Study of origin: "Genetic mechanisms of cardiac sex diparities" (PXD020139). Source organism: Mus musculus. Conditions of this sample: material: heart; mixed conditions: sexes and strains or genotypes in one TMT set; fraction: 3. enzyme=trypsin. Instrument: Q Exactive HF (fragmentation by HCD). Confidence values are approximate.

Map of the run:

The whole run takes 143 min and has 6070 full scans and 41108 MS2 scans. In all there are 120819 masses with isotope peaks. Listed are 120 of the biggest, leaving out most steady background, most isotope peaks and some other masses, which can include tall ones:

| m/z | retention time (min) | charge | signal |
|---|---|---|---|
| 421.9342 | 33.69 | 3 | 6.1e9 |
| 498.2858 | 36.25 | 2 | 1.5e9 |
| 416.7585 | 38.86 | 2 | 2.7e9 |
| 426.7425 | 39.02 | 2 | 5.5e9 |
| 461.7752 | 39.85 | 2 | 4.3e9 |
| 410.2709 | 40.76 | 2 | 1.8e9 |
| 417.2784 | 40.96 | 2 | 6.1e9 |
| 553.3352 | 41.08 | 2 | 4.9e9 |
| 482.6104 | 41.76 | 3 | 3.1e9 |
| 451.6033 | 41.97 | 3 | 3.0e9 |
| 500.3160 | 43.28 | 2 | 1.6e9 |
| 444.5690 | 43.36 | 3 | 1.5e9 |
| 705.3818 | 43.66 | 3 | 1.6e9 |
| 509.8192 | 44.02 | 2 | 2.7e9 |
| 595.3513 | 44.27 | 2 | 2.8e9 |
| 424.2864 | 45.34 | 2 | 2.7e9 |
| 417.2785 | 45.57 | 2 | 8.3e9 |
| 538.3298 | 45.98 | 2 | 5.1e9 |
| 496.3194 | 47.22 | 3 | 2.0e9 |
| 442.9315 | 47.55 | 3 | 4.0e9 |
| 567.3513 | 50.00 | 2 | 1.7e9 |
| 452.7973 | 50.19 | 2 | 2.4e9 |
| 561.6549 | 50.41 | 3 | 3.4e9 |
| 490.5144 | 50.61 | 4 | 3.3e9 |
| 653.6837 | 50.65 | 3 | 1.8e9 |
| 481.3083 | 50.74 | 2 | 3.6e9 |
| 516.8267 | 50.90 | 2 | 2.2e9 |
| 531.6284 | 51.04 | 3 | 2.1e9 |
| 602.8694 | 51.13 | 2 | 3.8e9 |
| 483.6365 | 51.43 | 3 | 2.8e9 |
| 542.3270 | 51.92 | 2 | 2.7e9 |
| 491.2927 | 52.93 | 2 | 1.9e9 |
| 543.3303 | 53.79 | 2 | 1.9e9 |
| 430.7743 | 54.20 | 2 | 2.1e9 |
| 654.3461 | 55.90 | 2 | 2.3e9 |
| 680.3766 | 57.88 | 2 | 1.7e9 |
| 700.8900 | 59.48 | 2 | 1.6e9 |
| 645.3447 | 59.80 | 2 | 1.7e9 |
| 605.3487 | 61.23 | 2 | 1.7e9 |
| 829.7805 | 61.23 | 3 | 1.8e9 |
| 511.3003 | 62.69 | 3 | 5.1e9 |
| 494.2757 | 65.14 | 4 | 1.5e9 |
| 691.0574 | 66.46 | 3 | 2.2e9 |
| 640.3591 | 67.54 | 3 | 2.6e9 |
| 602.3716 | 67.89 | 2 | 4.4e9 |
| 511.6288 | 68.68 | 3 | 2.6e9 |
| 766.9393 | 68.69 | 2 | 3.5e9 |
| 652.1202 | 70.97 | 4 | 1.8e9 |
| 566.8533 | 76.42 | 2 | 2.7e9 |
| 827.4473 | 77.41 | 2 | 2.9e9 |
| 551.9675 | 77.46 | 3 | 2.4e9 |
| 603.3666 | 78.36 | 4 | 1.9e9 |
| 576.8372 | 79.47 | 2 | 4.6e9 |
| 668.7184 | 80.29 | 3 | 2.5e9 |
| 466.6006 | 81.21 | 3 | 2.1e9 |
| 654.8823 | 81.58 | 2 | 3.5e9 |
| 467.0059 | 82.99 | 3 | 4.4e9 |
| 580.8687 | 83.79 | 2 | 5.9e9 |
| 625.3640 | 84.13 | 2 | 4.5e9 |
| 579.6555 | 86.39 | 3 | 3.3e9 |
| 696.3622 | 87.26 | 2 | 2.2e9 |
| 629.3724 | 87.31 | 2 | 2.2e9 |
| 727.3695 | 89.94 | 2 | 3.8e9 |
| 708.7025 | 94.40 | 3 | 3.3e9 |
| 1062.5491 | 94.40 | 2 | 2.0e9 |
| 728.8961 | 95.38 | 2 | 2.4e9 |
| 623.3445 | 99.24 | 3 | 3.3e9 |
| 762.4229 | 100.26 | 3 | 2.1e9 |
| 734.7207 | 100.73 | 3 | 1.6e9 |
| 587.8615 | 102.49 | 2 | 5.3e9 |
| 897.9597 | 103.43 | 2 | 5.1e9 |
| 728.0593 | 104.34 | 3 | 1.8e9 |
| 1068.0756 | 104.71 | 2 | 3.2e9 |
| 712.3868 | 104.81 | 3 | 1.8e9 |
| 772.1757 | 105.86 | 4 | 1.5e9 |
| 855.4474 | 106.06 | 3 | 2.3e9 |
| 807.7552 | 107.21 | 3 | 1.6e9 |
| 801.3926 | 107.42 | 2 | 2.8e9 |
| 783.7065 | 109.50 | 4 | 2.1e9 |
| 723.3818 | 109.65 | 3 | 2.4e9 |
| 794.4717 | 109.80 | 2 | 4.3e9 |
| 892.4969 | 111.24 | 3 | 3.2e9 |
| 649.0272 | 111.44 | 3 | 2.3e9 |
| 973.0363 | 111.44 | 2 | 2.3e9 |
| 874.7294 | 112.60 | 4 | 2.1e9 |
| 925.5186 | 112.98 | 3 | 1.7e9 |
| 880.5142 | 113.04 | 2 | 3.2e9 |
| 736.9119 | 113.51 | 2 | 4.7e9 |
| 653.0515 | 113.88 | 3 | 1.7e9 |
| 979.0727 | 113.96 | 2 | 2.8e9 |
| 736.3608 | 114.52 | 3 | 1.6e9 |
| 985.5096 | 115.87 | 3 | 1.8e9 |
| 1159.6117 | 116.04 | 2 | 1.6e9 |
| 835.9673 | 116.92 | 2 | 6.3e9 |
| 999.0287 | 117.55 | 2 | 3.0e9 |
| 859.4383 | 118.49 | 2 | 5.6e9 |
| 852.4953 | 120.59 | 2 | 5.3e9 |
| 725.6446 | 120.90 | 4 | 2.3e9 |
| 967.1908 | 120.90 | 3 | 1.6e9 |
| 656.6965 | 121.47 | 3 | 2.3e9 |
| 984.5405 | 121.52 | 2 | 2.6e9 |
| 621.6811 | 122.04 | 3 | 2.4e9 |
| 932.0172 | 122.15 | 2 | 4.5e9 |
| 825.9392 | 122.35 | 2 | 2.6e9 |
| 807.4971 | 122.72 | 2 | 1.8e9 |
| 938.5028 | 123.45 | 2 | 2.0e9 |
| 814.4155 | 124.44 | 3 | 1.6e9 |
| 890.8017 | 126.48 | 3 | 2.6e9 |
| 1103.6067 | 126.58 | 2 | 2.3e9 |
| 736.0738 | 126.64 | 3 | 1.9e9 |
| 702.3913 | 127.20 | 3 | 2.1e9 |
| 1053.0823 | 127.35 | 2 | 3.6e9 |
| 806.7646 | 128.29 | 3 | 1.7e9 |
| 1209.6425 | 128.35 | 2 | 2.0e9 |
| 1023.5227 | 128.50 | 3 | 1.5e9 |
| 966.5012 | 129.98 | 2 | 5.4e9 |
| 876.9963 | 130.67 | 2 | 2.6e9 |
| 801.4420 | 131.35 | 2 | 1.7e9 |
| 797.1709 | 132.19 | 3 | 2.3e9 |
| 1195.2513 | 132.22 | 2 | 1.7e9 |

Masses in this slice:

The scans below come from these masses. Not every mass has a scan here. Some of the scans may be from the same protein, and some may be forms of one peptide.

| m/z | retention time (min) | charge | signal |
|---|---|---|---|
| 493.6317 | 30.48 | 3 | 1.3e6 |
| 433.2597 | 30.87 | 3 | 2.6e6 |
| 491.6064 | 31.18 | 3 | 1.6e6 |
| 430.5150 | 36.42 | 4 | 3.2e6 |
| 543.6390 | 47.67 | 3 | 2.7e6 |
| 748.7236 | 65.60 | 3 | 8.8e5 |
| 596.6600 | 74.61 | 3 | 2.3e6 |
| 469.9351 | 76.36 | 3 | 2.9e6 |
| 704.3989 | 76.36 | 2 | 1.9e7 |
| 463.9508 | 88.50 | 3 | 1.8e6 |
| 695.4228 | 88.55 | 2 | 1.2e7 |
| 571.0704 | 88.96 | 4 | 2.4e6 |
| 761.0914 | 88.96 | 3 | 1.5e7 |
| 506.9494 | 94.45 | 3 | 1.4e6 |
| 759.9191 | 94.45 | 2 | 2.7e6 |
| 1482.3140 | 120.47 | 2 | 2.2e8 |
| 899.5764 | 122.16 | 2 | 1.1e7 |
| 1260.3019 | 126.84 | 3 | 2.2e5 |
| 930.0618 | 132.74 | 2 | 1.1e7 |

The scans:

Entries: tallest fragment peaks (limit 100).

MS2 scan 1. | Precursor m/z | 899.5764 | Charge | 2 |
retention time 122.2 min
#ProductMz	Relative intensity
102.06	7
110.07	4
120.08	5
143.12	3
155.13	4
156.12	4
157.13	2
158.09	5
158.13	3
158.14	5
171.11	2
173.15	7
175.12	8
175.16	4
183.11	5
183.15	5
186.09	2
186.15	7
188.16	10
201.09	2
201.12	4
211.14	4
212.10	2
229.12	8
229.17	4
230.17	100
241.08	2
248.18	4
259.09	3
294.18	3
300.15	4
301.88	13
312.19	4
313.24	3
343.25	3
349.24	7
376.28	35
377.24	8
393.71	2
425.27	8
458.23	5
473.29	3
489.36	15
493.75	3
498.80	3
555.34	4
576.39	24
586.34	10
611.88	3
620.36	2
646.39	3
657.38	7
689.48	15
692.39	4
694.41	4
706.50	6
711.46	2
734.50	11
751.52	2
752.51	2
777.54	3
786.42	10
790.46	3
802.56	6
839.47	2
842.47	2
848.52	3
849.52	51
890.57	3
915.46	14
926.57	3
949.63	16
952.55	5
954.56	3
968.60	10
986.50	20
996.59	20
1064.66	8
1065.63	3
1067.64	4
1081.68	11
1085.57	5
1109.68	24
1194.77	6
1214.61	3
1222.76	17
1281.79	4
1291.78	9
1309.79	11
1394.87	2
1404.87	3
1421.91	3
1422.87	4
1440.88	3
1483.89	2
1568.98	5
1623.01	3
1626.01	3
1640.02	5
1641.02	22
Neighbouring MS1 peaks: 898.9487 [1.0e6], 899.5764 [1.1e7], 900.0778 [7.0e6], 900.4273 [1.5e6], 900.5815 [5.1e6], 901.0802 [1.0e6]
Matches:
1) (tmt)-FK(tmt)DFLLSLK(tmt) (99%)
Source protein: Kinectin (Ktn1, Q61595)
Ion assignments: 230.17 [whole tag], 849.52 [b3], 376.28 [y1], 1109.68 [b5], 576.39 [y3], 996.59 [b4], 1222.76 [b6], 949.63 [y6], 489.36 [y2], 689.48 [y4], 1081.68 [a5], 734.50 [b2], 1309.79 [b7], 968.60 [a4], 1291.78 [b7-H2O], 377.24 [b1], 1064.66 [y7], 349.24 [a1], 706.50 [a2], 802.56 [y5], 1194.77 [a6], 120.08 [imm. F], 183.11 [int(LS-H2O)], 555.34 [b5^2], 201.12 [int(LS)], 1281.79 [a7], 1422.87 [b8], 611.88 [b6^2], 890.57 [prec-H2O^2], 473.29 [int(K(tmt)D)], 1404.87 [b8-H2O], 498.80 [b4^2], 1421.91 [y8], 646.39 [b7-H2O^2], 1394.87 [a8], 620.36 [int(K(tmt)DF)], 711.46 [y8^2]

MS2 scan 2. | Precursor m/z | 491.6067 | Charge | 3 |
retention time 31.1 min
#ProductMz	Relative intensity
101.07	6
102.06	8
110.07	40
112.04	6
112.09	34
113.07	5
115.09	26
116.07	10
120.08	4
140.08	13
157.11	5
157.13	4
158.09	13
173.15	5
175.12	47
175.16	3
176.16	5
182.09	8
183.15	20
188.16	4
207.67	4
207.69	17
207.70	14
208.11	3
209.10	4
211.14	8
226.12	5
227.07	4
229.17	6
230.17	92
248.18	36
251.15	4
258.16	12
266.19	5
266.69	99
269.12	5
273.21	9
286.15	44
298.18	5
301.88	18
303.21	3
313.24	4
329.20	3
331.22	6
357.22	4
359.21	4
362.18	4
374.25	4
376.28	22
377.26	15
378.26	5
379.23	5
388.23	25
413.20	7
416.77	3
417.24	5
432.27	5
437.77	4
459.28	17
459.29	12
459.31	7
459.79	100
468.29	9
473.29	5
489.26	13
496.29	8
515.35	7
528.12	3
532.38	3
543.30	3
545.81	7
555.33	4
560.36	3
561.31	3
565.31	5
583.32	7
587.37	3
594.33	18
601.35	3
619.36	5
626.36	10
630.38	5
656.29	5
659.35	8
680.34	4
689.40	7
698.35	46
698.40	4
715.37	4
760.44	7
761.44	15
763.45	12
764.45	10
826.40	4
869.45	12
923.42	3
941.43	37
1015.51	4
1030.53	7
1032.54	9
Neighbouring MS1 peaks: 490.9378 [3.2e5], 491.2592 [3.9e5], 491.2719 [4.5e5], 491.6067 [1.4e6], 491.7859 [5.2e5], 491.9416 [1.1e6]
Matches:
1) (ac)-SRPLSDQDK(tmt)R (99%)
Source protein: Glycogen phosphorylase, muscle form (Pygm, Q9WUB3)
Ion assignments: 266.69 [y2^2], 230.17 [whole tag], 175.12 [y1], 698.35 [b6], 286.15 [b2], 941.43 [b8], 112.09 [imm. R-NH3], 388.23 [y4^2], 594.33 [y8^2], 158.09 [y1-NH3], 489.26 [y6^2], 258.16 [a2], 468.29 [a4], 496.29 [b4], 102.06 [a1], 413.20 [int(PLSD)], 583.32 [b5], 515.35 [y2-NH3], 545.81 [y7^2], 101.07 [imm. Q], 298.18 [int(PLS)], 630.38 [y3-NH3], 379.23 [y4-H2O^2], 565.31 [b5-H2O], 157.11 [y1-H2O], 269.12 [b2-NH3], 656.29 [int(PLSDQD)], 680.34 [b6-H2O], 826.40 [b7], 555.33 [a5], 923.42 [b8-H2O], 601.35 [int(QDK(tmt))], 532.38 [y2]

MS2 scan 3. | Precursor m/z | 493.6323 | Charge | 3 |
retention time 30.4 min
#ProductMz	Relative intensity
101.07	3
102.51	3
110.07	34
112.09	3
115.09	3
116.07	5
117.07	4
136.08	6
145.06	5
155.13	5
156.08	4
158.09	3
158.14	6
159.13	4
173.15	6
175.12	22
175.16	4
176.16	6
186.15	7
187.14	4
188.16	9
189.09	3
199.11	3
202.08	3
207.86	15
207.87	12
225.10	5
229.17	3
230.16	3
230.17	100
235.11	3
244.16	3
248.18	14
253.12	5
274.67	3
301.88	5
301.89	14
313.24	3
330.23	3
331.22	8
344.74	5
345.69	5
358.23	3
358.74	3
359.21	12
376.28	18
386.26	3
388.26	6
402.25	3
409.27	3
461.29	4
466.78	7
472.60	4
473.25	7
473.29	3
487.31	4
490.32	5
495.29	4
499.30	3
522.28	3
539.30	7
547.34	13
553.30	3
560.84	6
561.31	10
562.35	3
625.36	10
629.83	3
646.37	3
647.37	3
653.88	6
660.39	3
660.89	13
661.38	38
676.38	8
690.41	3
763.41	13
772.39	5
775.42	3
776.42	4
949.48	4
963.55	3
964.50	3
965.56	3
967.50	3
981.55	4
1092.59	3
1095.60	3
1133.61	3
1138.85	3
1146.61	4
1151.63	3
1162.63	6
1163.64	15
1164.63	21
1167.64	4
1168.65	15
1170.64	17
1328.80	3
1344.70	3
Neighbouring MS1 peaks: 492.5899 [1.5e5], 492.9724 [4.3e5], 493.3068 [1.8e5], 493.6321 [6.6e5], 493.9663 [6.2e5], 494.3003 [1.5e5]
Matches:
1) (tmt)-EK(tmt)SEGNK(tmt) (90%)
Source protein: Chromobox protein homolog 5 (Cbx5, Q61686)
Ion assignments: 230.17 [whole tag], 376.28 [y1], 547.34 [y3], 763.41 [y5], 359.21 [b1], 331.22 [a1], 676.38 [y4], 466.78 [b4^2], 560.84 [y6^2], 490.32 [y2], 495.29 [b5^2], 473.29 [y2-NH3], 358.74 [b2^2]

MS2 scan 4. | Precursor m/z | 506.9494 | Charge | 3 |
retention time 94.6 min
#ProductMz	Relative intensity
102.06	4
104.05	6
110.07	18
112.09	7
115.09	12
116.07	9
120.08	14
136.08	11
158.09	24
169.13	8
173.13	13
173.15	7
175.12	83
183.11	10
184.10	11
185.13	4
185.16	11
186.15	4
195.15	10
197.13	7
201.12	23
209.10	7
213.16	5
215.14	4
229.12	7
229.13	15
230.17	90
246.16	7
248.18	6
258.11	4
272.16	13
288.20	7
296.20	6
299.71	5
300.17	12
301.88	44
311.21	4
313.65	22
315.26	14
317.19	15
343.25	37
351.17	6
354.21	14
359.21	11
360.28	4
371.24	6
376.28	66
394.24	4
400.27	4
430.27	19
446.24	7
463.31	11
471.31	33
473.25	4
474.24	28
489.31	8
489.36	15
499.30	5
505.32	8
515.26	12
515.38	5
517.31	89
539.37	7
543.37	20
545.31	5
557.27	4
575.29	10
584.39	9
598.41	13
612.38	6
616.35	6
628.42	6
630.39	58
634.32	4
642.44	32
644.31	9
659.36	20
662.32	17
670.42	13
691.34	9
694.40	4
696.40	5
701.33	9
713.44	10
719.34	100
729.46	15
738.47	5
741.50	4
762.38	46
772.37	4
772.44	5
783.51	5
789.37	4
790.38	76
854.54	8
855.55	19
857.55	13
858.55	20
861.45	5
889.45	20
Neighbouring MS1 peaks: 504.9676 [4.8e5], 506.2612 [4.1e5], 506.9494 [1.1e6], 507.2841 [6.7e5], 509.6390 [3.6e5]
Matches:
1) (tmt)-EDTSGAVLSLAAR (99%)
Source protein: Nidogen-2 (Nid2, O88322)
Ion assignments: 719.34 [b5], 230.17 [whole tag], 517.31 [y5], 175.12 [y1], 790.38 [b6], 630.39 [y6], 762.38 [a6], 474.24 [b2], 158.09 [y1-NH3], 201.12 [int(LS)], 889.45 [b7], 430.27 [y4], 662.32 [b4], 229.13 [y2-NH3], 317.19 [y3], 729.46 [y7], 272.16 [int(SLA)], 173.13 [int(LS-CO)], 300.17 [y3-NH3], 359.21 [b1], 185.16 [int(VL-CO)], 183.11 [int(LS-H2O)], 575.29 [b3], 701.33 [b5-H2O], 691.34 [a5], 644.31 [b4-H2O], 446.24 [a2], 246.16 [y2], 112.09 [imm. R-NH3], 612.38 [y6-H2O], 861.45 [a7], 213.16 [int(VL)], 499.30 [y5-H2O], 634.32 [a4], 772.37 [b6-H2O], 557.27 [b3-H2O], 185.13 [int(LA)], 102.06 [imm. E]
Likely co-fragmented peptide: (tmt)-LSIVPVR, charge 2, m/z 506.84; its peaks: 371.24 [y3], 543.37 [b3], 642.44 [b4], 670.42 [y6]

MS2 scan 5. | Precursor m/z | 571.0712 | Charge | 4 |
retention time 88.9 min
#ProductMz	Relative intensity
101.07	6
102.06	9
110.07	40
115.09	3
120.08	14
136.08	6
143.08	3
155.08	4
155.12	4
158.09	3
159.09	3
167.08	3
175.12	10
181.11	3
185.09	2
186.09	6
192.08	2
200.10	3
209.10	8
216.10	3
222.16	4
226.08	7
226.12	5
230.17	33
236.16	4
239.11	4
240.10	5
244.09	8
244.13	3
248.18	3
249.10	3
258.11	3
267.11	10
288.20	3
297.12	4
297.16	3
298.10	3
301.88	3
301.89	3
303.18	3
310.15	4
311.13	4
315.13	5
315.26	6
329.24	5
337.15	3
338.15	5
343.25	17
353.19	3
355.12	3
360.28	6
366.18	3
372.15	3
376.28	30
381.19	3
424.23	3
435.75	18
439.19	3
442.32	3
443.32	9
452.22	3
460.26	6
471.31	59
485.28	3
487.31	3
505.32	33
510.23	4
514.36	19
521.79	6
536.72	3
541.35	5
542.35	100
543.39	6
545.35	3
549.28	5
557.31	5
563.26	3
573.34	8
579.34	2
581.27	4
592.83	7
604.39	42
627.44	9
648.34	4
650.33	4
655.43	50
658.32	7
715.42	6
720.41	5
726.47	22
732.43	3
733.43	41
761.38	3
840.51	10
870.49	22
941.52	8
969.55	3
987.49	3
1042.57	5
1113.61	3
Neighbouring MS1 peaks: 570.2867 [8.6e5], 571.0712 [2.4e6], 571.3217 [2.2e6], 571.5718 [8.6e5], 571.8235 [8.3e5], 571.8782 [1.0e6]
Matches:
1) (tmt)-LQALANEQAATAHEVEK(tmt) (99%)
Source protein: a variant or close relative of Kinectin (Ktn1, Q61595)
Ion assignments: 542.35 [b3], 471.31 [b2], 655.43 [b4], 604.39 [y3], 733.43 [y4], 110.07 [imm. H], 505.32 [y2], 230.17 [whole tag], 376.28 [y1], 726.47 [b5], 870.49 [y5], 514.36 [a3], 435.75 [y5^2], 343.25 [b1], 840.51 [b6], 267.11 [int(HE)], 102.06 [imm. E], 627.44 [a4], 209.10 [int(AH)], 244.09 [int(NE)], 941.52 [y6], 226.08 [int(NE-H2O)], 592.83 [y9^2], 101.07 [imm. Q], 186.09 [int(AN)], 715.42 [y4-H2O], 315.26 [a1], 521.79 [y7^2], 226.12 [int(AAT-H2O)], 338.15 [int(AHE)], 240.10 [int(EQ-H2O)], 557.31 [y8^2], 315.13 [int(ANE)], 1042.57 [y7], 310.15 [int(TAH)], 297.12 [int(ANE-H2O)], 648.34 [y10-NH3^2], 239.11 [int(HE-CO)], 115.09 [int(AA-CO)], 487.31 [y2-H2O], 372.15 [int(NEQ)], 1113.61 [y8], 216.10 [int(NE-CO)], 969.55 [b7], 181.11 [int(AH-CO)], 244.13 [int(AAT)], 249.10 [int(HE-H2O)], 366.18 [int(HEV)], 258.11 [int(EQ)], 158.09 [int(AN-CO)], 439.19 [int(TAHE)], 200.10 [int(QA)], 381.19 [int(ATAH)], 143.08 [int(AA)]

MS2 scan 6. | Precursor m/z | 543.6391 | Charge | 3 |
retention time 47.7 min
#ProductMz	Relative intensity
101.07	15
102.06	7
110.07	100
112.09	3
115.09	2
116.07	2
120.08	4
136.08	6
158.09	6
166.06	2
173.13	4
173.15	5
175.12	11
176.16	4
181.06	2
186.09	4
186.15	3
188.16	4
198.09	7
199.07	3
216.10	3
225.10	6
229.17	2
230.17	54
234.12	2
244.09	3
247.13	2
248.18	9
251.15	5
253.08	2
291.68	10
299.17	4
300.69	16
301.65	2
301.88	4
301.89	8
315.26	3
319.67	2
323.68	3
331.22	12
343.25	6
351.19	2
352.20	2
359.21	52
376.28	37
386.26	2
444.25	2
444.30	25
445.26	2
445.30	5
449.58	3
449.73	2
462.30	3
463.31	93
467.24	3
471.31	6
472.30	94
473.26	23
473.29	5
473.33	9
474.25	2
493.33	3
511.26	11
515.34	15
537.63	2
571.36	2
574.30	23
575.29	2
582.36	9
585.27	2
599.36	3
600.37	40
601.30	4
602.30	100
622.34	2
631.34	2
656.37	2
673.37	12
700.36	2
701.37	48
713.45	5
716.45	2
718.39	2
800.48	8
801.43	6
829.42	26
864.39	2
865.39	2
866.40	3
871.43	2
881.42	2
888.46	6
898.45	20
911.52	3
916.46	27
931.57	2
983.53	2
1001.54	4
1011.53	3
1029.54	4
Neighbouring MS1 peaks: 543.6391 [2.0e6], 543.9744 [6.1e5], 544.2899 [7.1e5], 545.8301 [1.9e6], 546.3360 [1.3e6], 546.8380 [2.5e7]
Matches:
1) (tmt)-ENEVQSLHSK(tmt) (99%)
Source protein: Kinectin (Ktn1, Q61595)
Ion assignments: 602.30 [b3], 110.07 [imm. H], 463.31 [y2], 230.17 [whole tag], 359.21 [b1], 701.37 [b4], 600.37 [y3], 376.28 [y1], 916.46 [b6], 829.42 [b5], 574.30 [a3], 473.26 [b2], 898.45 [b6-H2O], 300.69 [y3^2], 101.07 [imm. Q], 673.37 [a4], 331.22 [a1], 291.68 [y3-H2O^2], 582.36 [y3-H2O], 800.48 [y5], 102.06 [imm. E], 198.09 [int(QS-H2O)], 888.46 [a6], 225.10 [int(HS)], 801.43 [a5], 445.30 [y2-H2O], 713.45 [y4], 251.15 [int(LH)], 1001.54 [a7], 1029.54 [b7], 244.09 [int(NE)], 1011.53 [b7-H2O], 216.10 [int(QS)], 911.52 [y6-NH3], 445.26 [a2], 537.63 [prec-H2O^3], 575.29 [b8-NH3^2], 585.27 [b3-NH3]

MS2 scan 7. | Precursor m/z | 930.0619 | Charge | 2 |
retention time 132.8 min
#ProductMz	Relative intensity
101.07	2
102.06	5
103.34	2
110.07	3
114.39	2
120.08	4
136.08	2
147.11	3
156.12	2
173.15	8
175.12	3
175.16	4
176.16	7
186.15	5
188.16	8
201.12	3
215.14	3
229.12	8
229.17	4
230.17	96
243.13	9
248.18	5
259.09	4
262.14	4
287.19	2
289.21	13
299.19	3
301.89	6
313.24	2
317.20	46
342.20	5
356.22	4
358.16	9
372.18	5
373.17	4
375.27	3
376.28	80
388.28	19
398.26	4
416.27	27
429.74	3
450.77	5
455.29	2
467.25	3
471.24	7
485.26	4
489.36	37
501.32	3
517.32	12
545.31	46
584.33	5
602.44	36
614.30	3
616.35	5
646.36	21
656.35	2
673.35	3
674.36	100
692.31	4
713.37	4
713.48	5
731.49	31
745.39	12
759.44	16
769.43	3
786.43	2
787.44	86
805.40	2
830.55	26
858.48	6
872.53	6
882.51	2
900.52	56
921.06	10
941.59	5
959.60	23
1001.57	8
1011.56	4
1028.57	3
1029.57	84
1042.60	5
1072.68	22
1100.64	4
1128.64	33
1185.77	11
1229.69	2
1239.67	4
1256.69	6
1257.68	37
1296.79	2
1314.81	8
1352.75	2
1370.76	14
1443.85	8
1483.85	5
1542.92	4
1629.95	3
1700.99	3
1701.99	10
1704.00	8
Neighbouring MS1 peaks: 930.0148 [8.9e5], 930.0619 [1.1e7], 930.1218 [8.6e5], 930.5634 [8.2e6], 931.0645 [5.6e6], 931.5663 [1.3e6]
Matches:
1) (tmt)-SVEELLEVELLK(tmt) (99%)
Source protein: Kinectin (Ktn1, Q61595)
Ion assignments: 674.36 [b4], 230.17 [whole tag], 787.44 [b5], 1029.57 [b7], 376.28 [y1], 900.52 [b6], 545.31 [b3], 317.20 [b1], 489.36 [y2], 1257.68 [b9], 602.44 [y3], 1128.64 [b8], 731.49 [y4], 416.27 [b2], 830.55 [y5], 959.60 [y6], 1072.68 [y7], 646.36 [a4], 388.28 [a2], 759.44 [a5], 1370.76 [b10], 289.21 [a1], 517.32 [a3], 1185.77 [y8], 921.06 [prec-H2O^2], 243.13 [int(EL)], 358.16 [int(VEE)], 1001.57 [a7], 229.12 [int(VE)], 1443.85 [y10], 1314.81 [y9], 471.24 [int(VEEL)], 872.53 [a6], 941.59 [y6-H2O], 713.48 [y4-H2O], 342.20 [int(LEV)], 1483.85 [b11], 372.18 [int(EEL)], 102.06 [imm. E], 1011.56 [b7-H2O], 398.26 [b2-H2O], 259.09 [int(EE)], 1100.64 [a8], 1239.67 [b9-H2O], 356.22 [int(ELL)], 485.26 [int(EELL)], 1542.92 [y11], 201.12 [int(VE-CO)], 769.43 [b5-H2O], 215.14 [int(EL-CO)], 882.51 [b6-H2O], 656.35 [b4-H2O], 1229.69 [a9], 455.29 [int(LLEV)], 1352.75 [b10-H2O], 1296.79 [y9-H2O]

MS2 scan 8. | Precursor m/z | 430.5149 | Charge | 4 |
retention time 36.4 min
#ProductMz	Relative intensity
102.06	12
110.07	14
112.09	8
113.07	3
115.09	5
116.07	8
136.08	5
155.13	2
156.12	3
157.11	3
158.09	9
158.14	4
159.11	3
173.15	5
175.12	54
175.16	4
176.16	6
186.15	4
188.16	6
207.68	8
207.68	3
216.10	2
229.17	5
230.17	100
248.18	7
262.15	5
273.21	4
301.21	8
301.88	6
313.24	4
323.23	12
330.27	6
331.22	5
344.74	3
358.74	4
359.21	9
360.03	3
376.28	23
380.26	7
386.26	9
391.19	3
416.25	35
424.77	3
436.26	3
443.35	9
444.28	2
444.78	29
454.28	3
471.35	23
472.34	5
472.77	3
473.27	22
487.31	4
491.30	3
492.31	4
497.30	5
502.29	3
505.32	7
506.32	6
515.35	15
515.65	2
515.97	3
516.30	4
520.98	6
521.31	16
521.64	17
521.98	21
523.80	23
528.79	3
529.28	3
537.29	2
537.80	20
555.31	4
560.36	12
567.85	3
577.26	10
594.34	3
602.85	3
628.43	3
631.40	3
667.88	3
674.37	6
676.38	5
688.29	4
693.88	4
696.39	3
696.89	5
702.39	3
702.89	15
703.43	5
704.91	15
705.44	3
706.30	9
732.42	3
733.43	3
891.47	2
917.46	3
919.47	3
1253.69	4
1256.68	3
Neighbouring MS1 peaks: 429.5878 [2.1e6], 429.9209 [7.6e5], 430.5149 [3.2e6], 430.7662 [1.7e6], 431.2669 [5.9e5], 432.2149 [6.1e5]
Matches:
1) (tmt)-EK(tmt)DNEIK(tmt)R (99%)
Source protein: Kinectin (Ktn1, Q61595)
Ion assignments: 230.17 [whole tag], 175.12 [y1], 416.25 [b3^2], 444.78 [y5^2], 473.27 [b4^2], 537.80 [b5^2], 515.35 [y2-NH3], 323.23 [y3^2], 102.06 [imm. E], 158.09 [y1-NH3], 359.21 [b1], 112.09 [imm. R-NH3], 331.22 [a1], 358.74 [b2^2], 628.43 [y3-NH3], 502.29 [y6^2], 594.34 [b6^2], 436.26 [y5-NH3^2], 454.28 [y7^3], 529.28 [b5-NH3^2], 157.11 [y1-H2O], 528.79 [b5-H2O^2], 515.65 [b7^3]

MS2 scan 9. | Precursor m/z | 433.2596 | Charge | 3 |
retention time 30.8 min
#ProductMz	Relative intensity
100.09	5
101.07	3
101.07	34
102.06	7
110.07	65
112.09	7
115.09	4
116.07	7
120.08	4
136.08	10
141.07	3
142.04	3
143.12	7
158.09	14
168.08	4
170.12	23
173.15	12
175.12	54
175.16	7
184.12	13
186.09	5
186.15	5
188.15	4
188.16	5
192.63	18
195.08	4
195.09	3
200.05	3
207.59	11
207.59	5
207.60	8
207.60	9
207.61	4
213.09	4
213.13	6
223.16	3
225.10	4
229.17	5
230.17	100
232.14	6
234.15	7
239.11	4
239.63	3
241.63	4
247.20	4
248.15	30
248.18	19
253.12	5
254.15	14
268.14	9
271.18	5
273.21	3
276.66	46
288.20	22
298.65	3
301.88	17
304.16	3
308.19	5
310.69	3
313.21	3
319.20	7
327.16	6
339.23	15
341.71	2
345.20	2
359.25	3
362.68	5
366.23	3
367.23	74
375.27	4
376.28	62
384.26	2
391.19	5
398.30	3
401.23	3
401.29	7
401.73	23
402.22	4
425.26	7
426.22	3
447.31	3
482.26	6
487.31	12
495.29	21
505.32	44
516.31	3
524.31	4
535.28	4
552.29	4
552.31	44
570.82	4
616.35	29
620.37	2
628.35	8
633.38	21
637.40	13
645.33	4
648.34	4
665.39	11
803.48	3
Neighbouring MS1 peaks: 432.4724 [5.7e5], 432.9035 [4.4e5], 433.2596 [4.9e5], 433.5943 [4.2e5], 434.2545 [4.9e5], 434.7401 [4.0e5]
Matches:
1) (tmt)-HQGLQEK(tmt) (98%)
Source protein: Vesicle transport protein USE1 (Use1, Q9CQ56)
Ion assignments: 230.17 [whole tag], 367.23 [b1], 110.07 [imm. H], 376.28 [y1], 276.66 [b3^2], 552.31 [b3], 505.32 [y2], 101.07 [imm. Q], 248.15 [b2^2], 616.35 [y3-NH3], 495.29 [b2], 633.38 [y3], 339.23 [a1], 158.09 [int(QG-CO)], 184.12 [b1^2], 637.40 [a4], 487.31 [y2-H2O], 665.39 [b4], 268.14 [b3-NH3^2], 102.06 [imm. E], 308.19 [y3-H2O^2], 186.09 [int(QG)], 535.28 [b3-NH3], 524.31 [a3], 239.63 [b2-NH3^2], 803.48 [y5], 359.25 [y1-NH3]

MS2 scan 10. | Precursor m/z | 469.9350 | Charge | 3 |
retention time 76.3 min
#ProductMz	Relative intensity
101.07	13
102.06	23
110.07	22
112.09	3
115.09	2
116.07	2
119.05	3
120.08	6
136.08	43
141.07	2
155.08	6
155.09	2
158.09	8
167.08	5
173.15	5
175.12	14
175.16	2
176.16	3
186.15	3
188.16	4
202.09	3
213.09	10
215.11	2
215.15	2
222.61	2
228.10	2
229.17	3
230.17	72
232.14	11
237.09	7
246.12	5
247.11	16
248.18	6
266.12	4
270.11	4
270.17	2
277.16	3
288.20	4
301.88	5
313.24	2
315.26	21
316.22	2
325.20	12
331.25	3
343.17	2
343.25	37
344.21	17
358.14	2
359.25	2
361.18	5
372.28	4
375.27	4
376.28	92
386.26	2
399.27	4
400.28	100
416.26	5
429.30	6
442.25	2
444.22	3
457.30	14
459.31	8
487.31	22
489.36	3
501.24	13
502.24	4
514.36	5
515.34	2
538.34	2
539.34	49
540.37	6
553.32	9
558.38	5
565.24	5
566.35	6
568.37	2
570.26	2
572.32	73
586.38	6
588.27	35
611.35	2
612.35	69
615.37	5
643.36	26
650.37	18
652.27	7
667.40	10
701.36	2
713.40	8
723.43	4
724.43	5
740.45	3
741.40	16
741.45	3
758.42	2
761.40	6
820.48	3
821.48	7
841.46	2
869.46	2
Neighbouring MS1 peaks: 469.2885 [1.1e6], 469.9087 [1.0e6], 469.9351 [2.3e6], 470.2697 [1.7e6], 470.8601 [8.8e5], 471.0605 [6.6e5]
Matches:
1) (tmt)-LGPN(deam)EQYK(tmt) (98%)
Source protein: Cytochrome c oxidase subunit NDUFA4 (Ndufa4, Q62425)
Ion assignments: 400.28 [b2], 376.28 [y1], 230.17 [whole tag], 612.35 [b4], 539.34 [y2], 136.08 [imm. Y], 343.25 [b1], 102.06 [imm. E], 315.26 [a1], 650.37 [y3-NH3], 741.40 [b5], 101.07 [imm. Q], 213.09 [int(PN(deam))], 667.40 [y3], 713.40 [a5], 155.08 [int(GP)], 270.11 [int(GPN(deam))], 372.28 [a2], 869.46 [b6], 359.25 [y1-NH3], 270.17 [y2^2], 841.46 [a6]

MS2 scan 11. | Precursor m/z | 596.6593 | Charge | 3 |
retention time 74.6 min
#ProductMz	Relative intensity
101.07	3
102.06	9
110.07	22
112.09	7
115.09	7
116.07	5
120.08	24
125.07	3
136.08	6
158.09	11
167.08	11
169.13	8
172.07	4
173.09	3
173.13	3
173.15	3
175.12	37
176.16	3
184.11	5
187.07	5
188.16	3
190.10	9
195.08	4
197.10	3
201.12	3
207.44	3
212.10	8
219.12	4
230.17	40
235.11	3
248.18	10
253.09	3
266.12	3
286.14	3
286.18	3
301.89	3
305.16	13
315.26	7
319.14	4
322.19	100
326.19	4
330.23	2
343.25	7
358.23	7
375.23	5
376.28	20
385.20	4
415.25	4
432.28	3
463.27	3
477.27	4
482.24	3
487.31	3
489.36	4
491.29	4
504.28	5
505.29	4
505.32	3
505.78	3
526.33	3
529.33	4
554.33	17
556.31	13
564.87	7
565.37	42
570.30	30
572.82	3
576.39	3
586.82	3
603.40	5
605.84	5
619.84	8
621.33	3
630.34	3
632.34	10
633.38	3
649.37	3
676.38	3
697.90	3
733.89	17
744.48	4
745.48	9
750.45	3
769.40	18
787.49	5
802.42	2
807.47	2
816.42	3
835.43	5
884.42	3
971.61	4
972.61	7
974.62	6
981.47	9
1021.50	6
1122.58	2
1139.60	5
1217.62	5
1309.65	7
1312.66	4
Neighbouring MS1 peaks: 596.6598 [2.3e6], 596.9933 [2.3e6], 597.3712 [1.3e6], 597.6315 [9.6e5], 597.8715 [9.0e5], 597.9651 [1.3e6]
Matches:
1) (tmt)-QGRPVGEGEVLDFR (99%)
Source protein: Nidogen-2 (Nid2, O88322)
Ion assignments: 322.19 [y2], 230.17 [whole tag], 175.12 [y1], 570.30 [b9^2], 120.08 [imm. F], 554.33 [b3-NH3], 733.89 [b12^2], 305.16 [y2-NH3], 158.09 [y1-NH3], 632.34 [y5-NH3], 102.06 [imm. E], 619.84 [b10^2], 358.23 [b1], 112.09 [imm. R-NH3], 1021.50 [y9], 1139.60 [b9], 187.07 [int(GE)], 835.43 [y7], 375.23 [b5-H2O^2], 1217.62 [y11], 326.19 [b4-NH3^2], 477.27 [b7^2], 415.25 [b2], 286.14 [int(VGE)], 750.45 [b5-NH3], 649.37 [y5], 286.18 [b3^2], 676.38 [b11^2], 505.78 [b8^2], 101.07 [imm. Q], 1122.58 [b9-NH3], 330.23 [a1], 807.47 [b6-NH3]

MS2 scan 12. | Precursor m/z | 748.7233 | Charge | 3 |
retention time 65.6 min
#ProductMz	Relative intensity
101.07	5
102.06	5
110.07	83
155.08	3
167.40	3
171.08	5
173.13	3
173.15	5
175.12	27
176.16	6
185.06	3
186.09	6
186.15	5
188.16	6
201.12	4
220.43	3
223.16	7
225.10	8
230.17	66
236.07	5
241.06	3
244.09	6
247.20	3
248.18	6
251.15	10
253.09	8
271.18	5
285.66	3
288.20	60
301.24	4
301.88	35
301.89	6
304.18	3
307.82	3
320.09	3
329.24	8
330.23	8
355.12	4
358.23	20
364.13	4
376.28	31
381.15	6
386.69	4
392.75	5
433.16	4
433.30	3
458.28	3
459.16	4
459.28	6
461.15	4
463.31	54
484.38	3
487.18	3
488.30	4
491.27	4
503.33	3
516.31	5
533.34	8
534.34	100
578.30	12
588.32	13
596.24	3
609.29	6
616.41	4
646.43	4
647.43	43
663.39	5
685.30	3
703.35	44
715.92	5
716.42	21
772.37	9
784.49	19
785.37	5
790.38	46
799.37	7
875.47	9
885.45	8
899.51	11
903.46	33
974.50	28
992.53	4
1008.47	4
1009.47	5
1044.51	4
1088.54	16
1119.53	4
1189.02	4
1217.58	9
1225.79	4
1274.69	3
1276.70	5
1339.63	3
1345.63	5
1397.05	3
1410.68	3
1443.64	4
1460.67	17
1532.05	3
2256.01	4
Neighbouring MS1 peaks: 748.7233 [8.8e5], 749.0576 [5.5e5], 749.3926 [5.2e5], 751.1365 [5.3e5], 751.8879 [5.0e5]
Matches:
1) (tmt)-QTEDSLANEQDHLASK(tmt) (99%)
Source protein: Kinectin (Ktn1, Q61595)
Ion assignments: 534.34 [y3], 110.07 [imm. H], 230.17 [whole tag], 463.31 [y2], 790.38 [b5], 703.35 [b4], 647.43 [y4], 903.46 [b6], 376.28 [y1], 974.50 [b7], 358.23 [b1], 784.49 [y5], 1460.67 [b11], 1088.54 [b8], 588.32 [b3], 899.51 [y6], 251.15 [int(HL)], 1217.58 [b9], 875.47 [a6], 772.37 [b5-H2O], 225.10 [int(DH-CO)], 253.09 [int(DH)], 330.23 [a1], 885.45 [b6-H2O], 799.37 [b12^2], 223.16 [y2-H2O^2], 244.09 [int(NE)], 186.09 [int(AN)], 459.28 [b2], 381.15 [int(QDH)], 101.07 [imm. Q], 1345.63 [b10], 102.06 [imm. E], 392.75 [y5^2], 201.12 [int(SL)], 433.16 [int(TEDS)], 1443.64 [b11-NH3], 173.13 [int(SL-CO)], 487.18 [int(NEQD)]

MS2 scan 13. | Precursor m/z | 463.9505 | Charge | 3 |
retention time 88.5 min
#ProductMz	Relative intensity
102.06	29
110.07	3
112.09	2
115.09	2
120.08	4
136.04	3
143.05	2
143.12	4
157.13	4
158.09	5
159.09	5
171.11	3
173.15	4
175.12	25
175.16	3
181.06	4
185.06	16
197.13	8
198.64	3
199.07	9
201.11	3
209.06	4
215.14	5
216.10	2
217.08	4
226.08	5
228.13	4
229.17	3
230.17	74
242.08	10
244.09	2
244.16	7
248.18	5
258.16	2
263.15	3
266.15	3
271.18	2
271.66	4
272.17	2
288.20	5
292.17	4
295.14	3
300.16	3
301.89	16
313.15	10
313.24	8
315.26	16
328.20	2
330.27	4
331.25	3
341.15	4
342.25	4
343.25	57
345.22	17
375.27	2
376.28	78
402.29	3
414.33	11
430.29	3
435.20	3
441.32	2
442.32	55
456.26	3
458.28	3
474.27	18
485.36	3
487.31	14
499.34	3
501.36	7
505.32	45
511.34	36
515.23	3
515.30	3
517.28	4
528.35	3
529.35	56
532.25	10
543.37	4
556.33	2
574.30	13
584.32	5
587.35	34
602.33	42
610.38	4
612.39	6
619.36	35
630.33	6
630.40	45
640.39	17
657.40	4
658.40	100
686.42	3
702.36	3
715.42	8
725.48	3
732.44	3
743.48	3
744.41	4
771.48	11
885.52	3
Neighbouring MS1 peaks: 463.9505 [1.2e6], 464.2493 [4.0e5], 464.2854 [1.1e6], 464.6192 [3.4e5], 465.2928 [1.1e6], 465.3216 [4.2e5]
Matches:
1) (tmt)-LVSELNEK(tmt) (99%)
Source protein: Kinectin (Ktn1, Q61595)
Ion assignments: 658.40 [b4], 376.28 [y1], 230.17 [whole tag], 343.25 [b1], 529.35 [b3], 442.32 [b2], 505.32 [y2], 630.40 [a4], 602.33 [y3-NH3], 511.34 [b3-H2O], 619.36 [y3], 102.06 [imm. E], 640.39 [b4-H2O], 315.26 [a1], 487.31 [y2-H2O], 414.33 [a2], 771.48 [b5], 199.07 [int(SE-H2O)], 715.42 [y4-NH3], 244.16 [y2-H2O^2], 501.36 [a3], 226.08 [int(NE-H2O)], 228.13 [int(LN)], 217.08 [int(SE)], 732.44 [y4], 885.52 [b6], 743.48 [a5], 244.09 [int(NE)], 216.10 [int(NE-CO)]

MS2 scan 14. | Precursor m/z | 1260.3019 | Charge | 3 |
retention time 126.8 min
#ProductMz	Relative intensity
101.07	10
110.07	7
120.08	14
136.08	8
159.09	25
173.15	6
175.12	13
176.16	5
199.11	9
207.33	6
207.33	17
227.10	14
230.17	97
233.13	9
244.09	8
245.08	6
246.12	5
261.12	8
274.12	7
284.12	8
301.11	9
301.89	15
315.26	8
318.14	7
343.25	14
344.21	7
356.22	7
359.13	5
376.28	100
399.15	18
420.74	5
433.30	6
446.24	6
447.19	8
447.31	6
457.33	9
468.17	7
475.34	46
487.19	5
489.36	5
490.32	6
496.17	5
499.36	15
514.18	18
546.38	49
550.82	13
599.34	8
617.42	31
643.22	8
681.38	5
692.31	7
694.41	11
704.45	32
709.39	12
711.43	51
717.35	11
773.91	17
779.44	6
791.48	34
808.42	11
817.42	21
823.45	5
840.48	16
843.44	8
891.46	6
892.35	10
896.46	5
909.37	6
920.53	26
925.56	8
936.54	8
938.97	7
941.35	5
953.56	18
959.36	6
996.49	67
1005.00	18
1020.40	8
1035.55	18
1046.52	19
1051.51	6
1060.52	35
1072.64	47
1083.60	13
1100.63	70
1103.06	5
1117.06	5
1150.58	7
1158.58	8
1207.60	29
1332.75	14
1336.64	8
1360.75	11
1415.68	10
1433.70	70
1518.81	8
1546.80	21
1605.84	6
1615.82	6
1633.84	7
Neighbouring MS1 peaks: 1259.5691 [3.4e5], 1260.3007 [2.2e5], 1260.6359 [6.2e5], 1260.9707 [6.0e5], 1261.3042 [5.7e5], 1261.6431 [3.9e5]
Matches:
1) (tmt)-LRPDELFPYGESWGDQLLPEGDDESSAAVK(tmt) (99%)
Source protein: Nidogen-2 (Nid2, O88322)
Ion assignments: 376.28 [y1], 230.17 [whole tag], 1433.70 [y12], 1100.63 [b7], 996.49 [b15^2], 711.43 [b4], 546.38 [y3], 1072.64 [a7], 475.34 [y2], 1060.52 [b16^2], 791.48 [y6], 704.45 [y5], 617.42 [y4], 1207.60 [y10], 920.53 [y7], 159.09 [imm. W], 817.42 [b12^2], 1546.80 [b11], 953.56 [b6], 1035.55 [y8], 514.18 [int(PEGDD)], 399.15 [int(PEGD)], 773.91 [b11^2], 840.48 [b5], 499.36 [b2], 120.08 [imm. F], 227.10 [int(PE)], 1332.75 [a9], 343.25 [b1], 550.82 [b7^2], 1083.60 [b7-NH3], 709.39 [b10^2], 808.42 [b12-H2O^2], 1360.75 [b9], 694.41 [b4-NH3], 717.35 [y12^2], 1415.68 [y12-H2O], 101.07 [imm. Q], 233.13 [int(PY-CO)], 301.11 [int(GDQ)], 199.11 [int(PE-CO)], 457.33 [y2-H2O], 643.22 [int(PEGDDE)], 925.56 [a6], 284.12 [int(PEG)], 136.08 [imm. Y], 447.19 [int(PYGE)], 244.09 [int(DQ)], 599.34 [b8^2], 315.26 [a1], 936.54 [b6-NH3], 1336.64 [y11], 1518.81 [a11], 261.12 [int(PY)], 938.97 [b14^2], 344.21 [y5-NH3^2], 1633.84 [b12], 274.12 [int(SW)], 356.22 [b4^2], 318.14 [int(PYG)], 1150.58 [y9], 1051.51 [b16-H2O^2], 245.08 [int(DE)], 1605.84 [a12], 1615.82 [b12-H2O], 823.45 [b5-NH3], 420.74 [b5^2], 487.19 [int(WGDQ)], 1117.06 [b17^2], 246.12 [int(SW-CO)], 359.13 [int(WGD)]

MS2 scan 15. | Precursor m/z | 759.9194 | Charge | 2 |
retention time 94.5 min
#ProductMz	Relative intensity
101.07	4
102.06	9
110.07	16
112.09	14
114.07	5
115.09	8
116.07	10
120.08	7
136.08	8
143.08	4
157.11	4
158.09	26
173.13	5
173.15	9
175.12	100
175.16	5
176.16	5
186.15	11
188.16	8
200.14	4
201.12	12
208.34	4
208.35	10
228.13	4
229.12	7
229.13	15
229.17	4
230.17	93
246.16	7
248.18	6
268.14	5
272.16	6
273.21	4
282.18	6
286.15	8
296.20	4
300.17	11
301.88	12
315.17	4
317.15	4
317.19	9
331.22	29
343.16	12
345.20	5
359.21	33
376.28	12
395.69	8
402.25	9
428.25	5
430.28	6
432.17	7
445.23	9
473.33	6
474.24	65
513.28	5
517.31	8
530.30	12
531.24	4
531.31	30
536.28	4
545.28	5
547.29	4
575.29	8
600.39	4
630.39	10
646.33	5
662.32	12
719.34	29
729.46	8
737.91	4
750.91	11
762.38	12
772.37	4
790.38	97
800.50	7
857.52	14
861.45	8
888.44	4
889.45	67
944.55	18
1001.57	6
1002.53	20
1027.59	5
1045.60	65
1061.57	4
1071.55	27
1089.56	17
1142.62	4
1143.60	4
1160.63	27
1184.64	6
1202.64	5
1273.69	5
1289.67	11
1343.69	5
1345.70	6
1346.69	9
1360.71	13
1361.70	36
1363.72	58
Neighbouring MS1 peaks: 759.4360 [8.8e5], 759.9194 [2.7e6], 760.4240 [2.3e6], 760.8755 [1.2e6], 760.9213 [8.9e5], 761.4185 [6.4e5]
Same neutral mass as scan 4, at another charge and at about the same time. Shared peaks include scan 4's b7, y1, y2, y3, y4, y5, y6 and y7.
Matches:
1) (tmt)-EDTSGAVLSLAAR (99%)
Source protein: Nidogen-2 (Nid2, O88322)
Ion assignments: 175.12 [y1], 790.38 [b6], 230.17 [whole tag], 889.45 [b7], 474.24 [b2], 1045.60 [y11], 359.21 [b1], 331.22 [a1], 719.34 [b5], 1160.63 [y12], 1071.55 [b9-H2O], 158.09 [y1-NH3], 1002.53 [b8], 944.55 [y10], 1089.56 [b9], 229.13 [y2-NH3], 112.09 [imm. R-NH3], 857.52 [y9], 201.12 [int(LS)], 662.32 [b4], 762.38 [a6], 750.91 [prec-H2O^2], 300.17 [y3-NH3], 630.39 [y6], 102.06 [imm. E], 317.19 [y3], 575.29 [b3], 517.31 [y5], 115.09 [int(AA-CO)], 861.45 [a7], 729.46 [y7], 800.50 [y8], 246.16 [y2], 430.28 [y4], 1184.64 [b10-H2O], 272.16 [int(SLA)], 1027.59 [y11-H2O], 1273.69 [b11], 1202.64 [b10], 173.13 [int(LS-CO)], 157.11 [y1-H2O], 1143.60 [y12-NH3], 143.08 [int(AA)], 228.13 [int(GAV)], 547.29 [a3], 317.15 [int(TSGA)], 772.37 [b6-H2O], 1142.62 [y12-H2O], 315.17 [int(SGAV)], 1061.57 [a9]

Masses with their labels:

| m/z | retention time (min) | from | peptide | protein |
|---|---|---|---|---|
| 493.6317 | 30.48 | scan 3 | (tmt)-EK(tmt)SEGNK(tmt) | Cbx5 |
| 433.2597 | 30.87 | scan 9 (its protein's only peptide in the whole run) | (tmt)-HQGLQEK(tmt) | Use1 (rests on one peptide) |
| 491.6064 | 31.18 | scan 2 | (ac)-SRPLSDQDK(tmt)R | Pygm |
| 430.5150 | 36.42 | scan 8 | (tmt)-EK(tmt)DNEIK(tmt)R | Ktn1 |
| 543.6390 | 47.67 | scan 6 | (tmt)-ENEVQSLHSK(tmt) | Ktn1 |
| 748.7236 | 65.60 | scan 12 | (tmt)-QTEDSLANEQDHLASK(tmt) | Ktn1 |
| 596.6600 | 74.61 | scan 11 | (tmt)-QGRPVGEGEVLDFR | Nid2 |
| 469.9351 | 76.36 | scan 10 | (tmt)-LGPN(deam)EQYK(tmt) | Ndufa4 |
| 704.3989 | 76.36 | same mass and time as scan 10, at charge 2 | (tmt)-LGPN(deam)EQYK(tmt) | Ndufa4 |
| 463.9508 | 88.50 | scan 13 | (tmt)-LVSELNEK(tmt) | Ktn1 |
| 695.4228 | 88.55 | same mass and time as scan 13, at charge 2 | (tmt)-LVSELNEK(tmt) | Ktn1 |
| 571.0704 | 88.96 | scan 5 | (tmt)-LQALANEQAATAHEVEK(tmt) | a variant or close relative of Ktn1 |
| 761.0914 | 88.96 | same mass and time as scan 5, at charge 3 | (tmt)-LQALANEQAATAHEVEK(tmt) | a variant or close relative of Ktn1 |
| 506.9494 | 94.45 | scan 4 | (tmt)-EDTSGAVLSLAAR | Nid2 |
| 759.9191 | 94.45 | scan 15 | (tmt)-EDTSGAVLSLAAR | Nid2 |
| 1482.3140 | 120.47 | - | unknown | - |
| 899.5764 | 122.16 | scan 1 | (tmt)-FK(tmt)DFLLSLK(tmt) | Ktn1 |
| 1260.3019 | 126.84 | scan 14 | (tmt)-LRPDELFPYGESWGDQLLPEGDDESSAAVK(tmt) | Nid2 |
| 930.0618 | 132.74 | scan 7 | (tmt)-SVEELLEVELLK(tmt) | Ktn1 |

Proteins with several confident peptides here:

- Scans 1, 5, 6, 7, 8, 12 and 13: 7 peptides of Kinectin (Ktn1, Q61595) or of its close relatives.
- Scans 4, 11, 14 and 15: 3 peptides of Nidogen-2 (Nid2, O88322). These scans cover residues 31-60, 126-138 and 395-408 of its 1403 residues.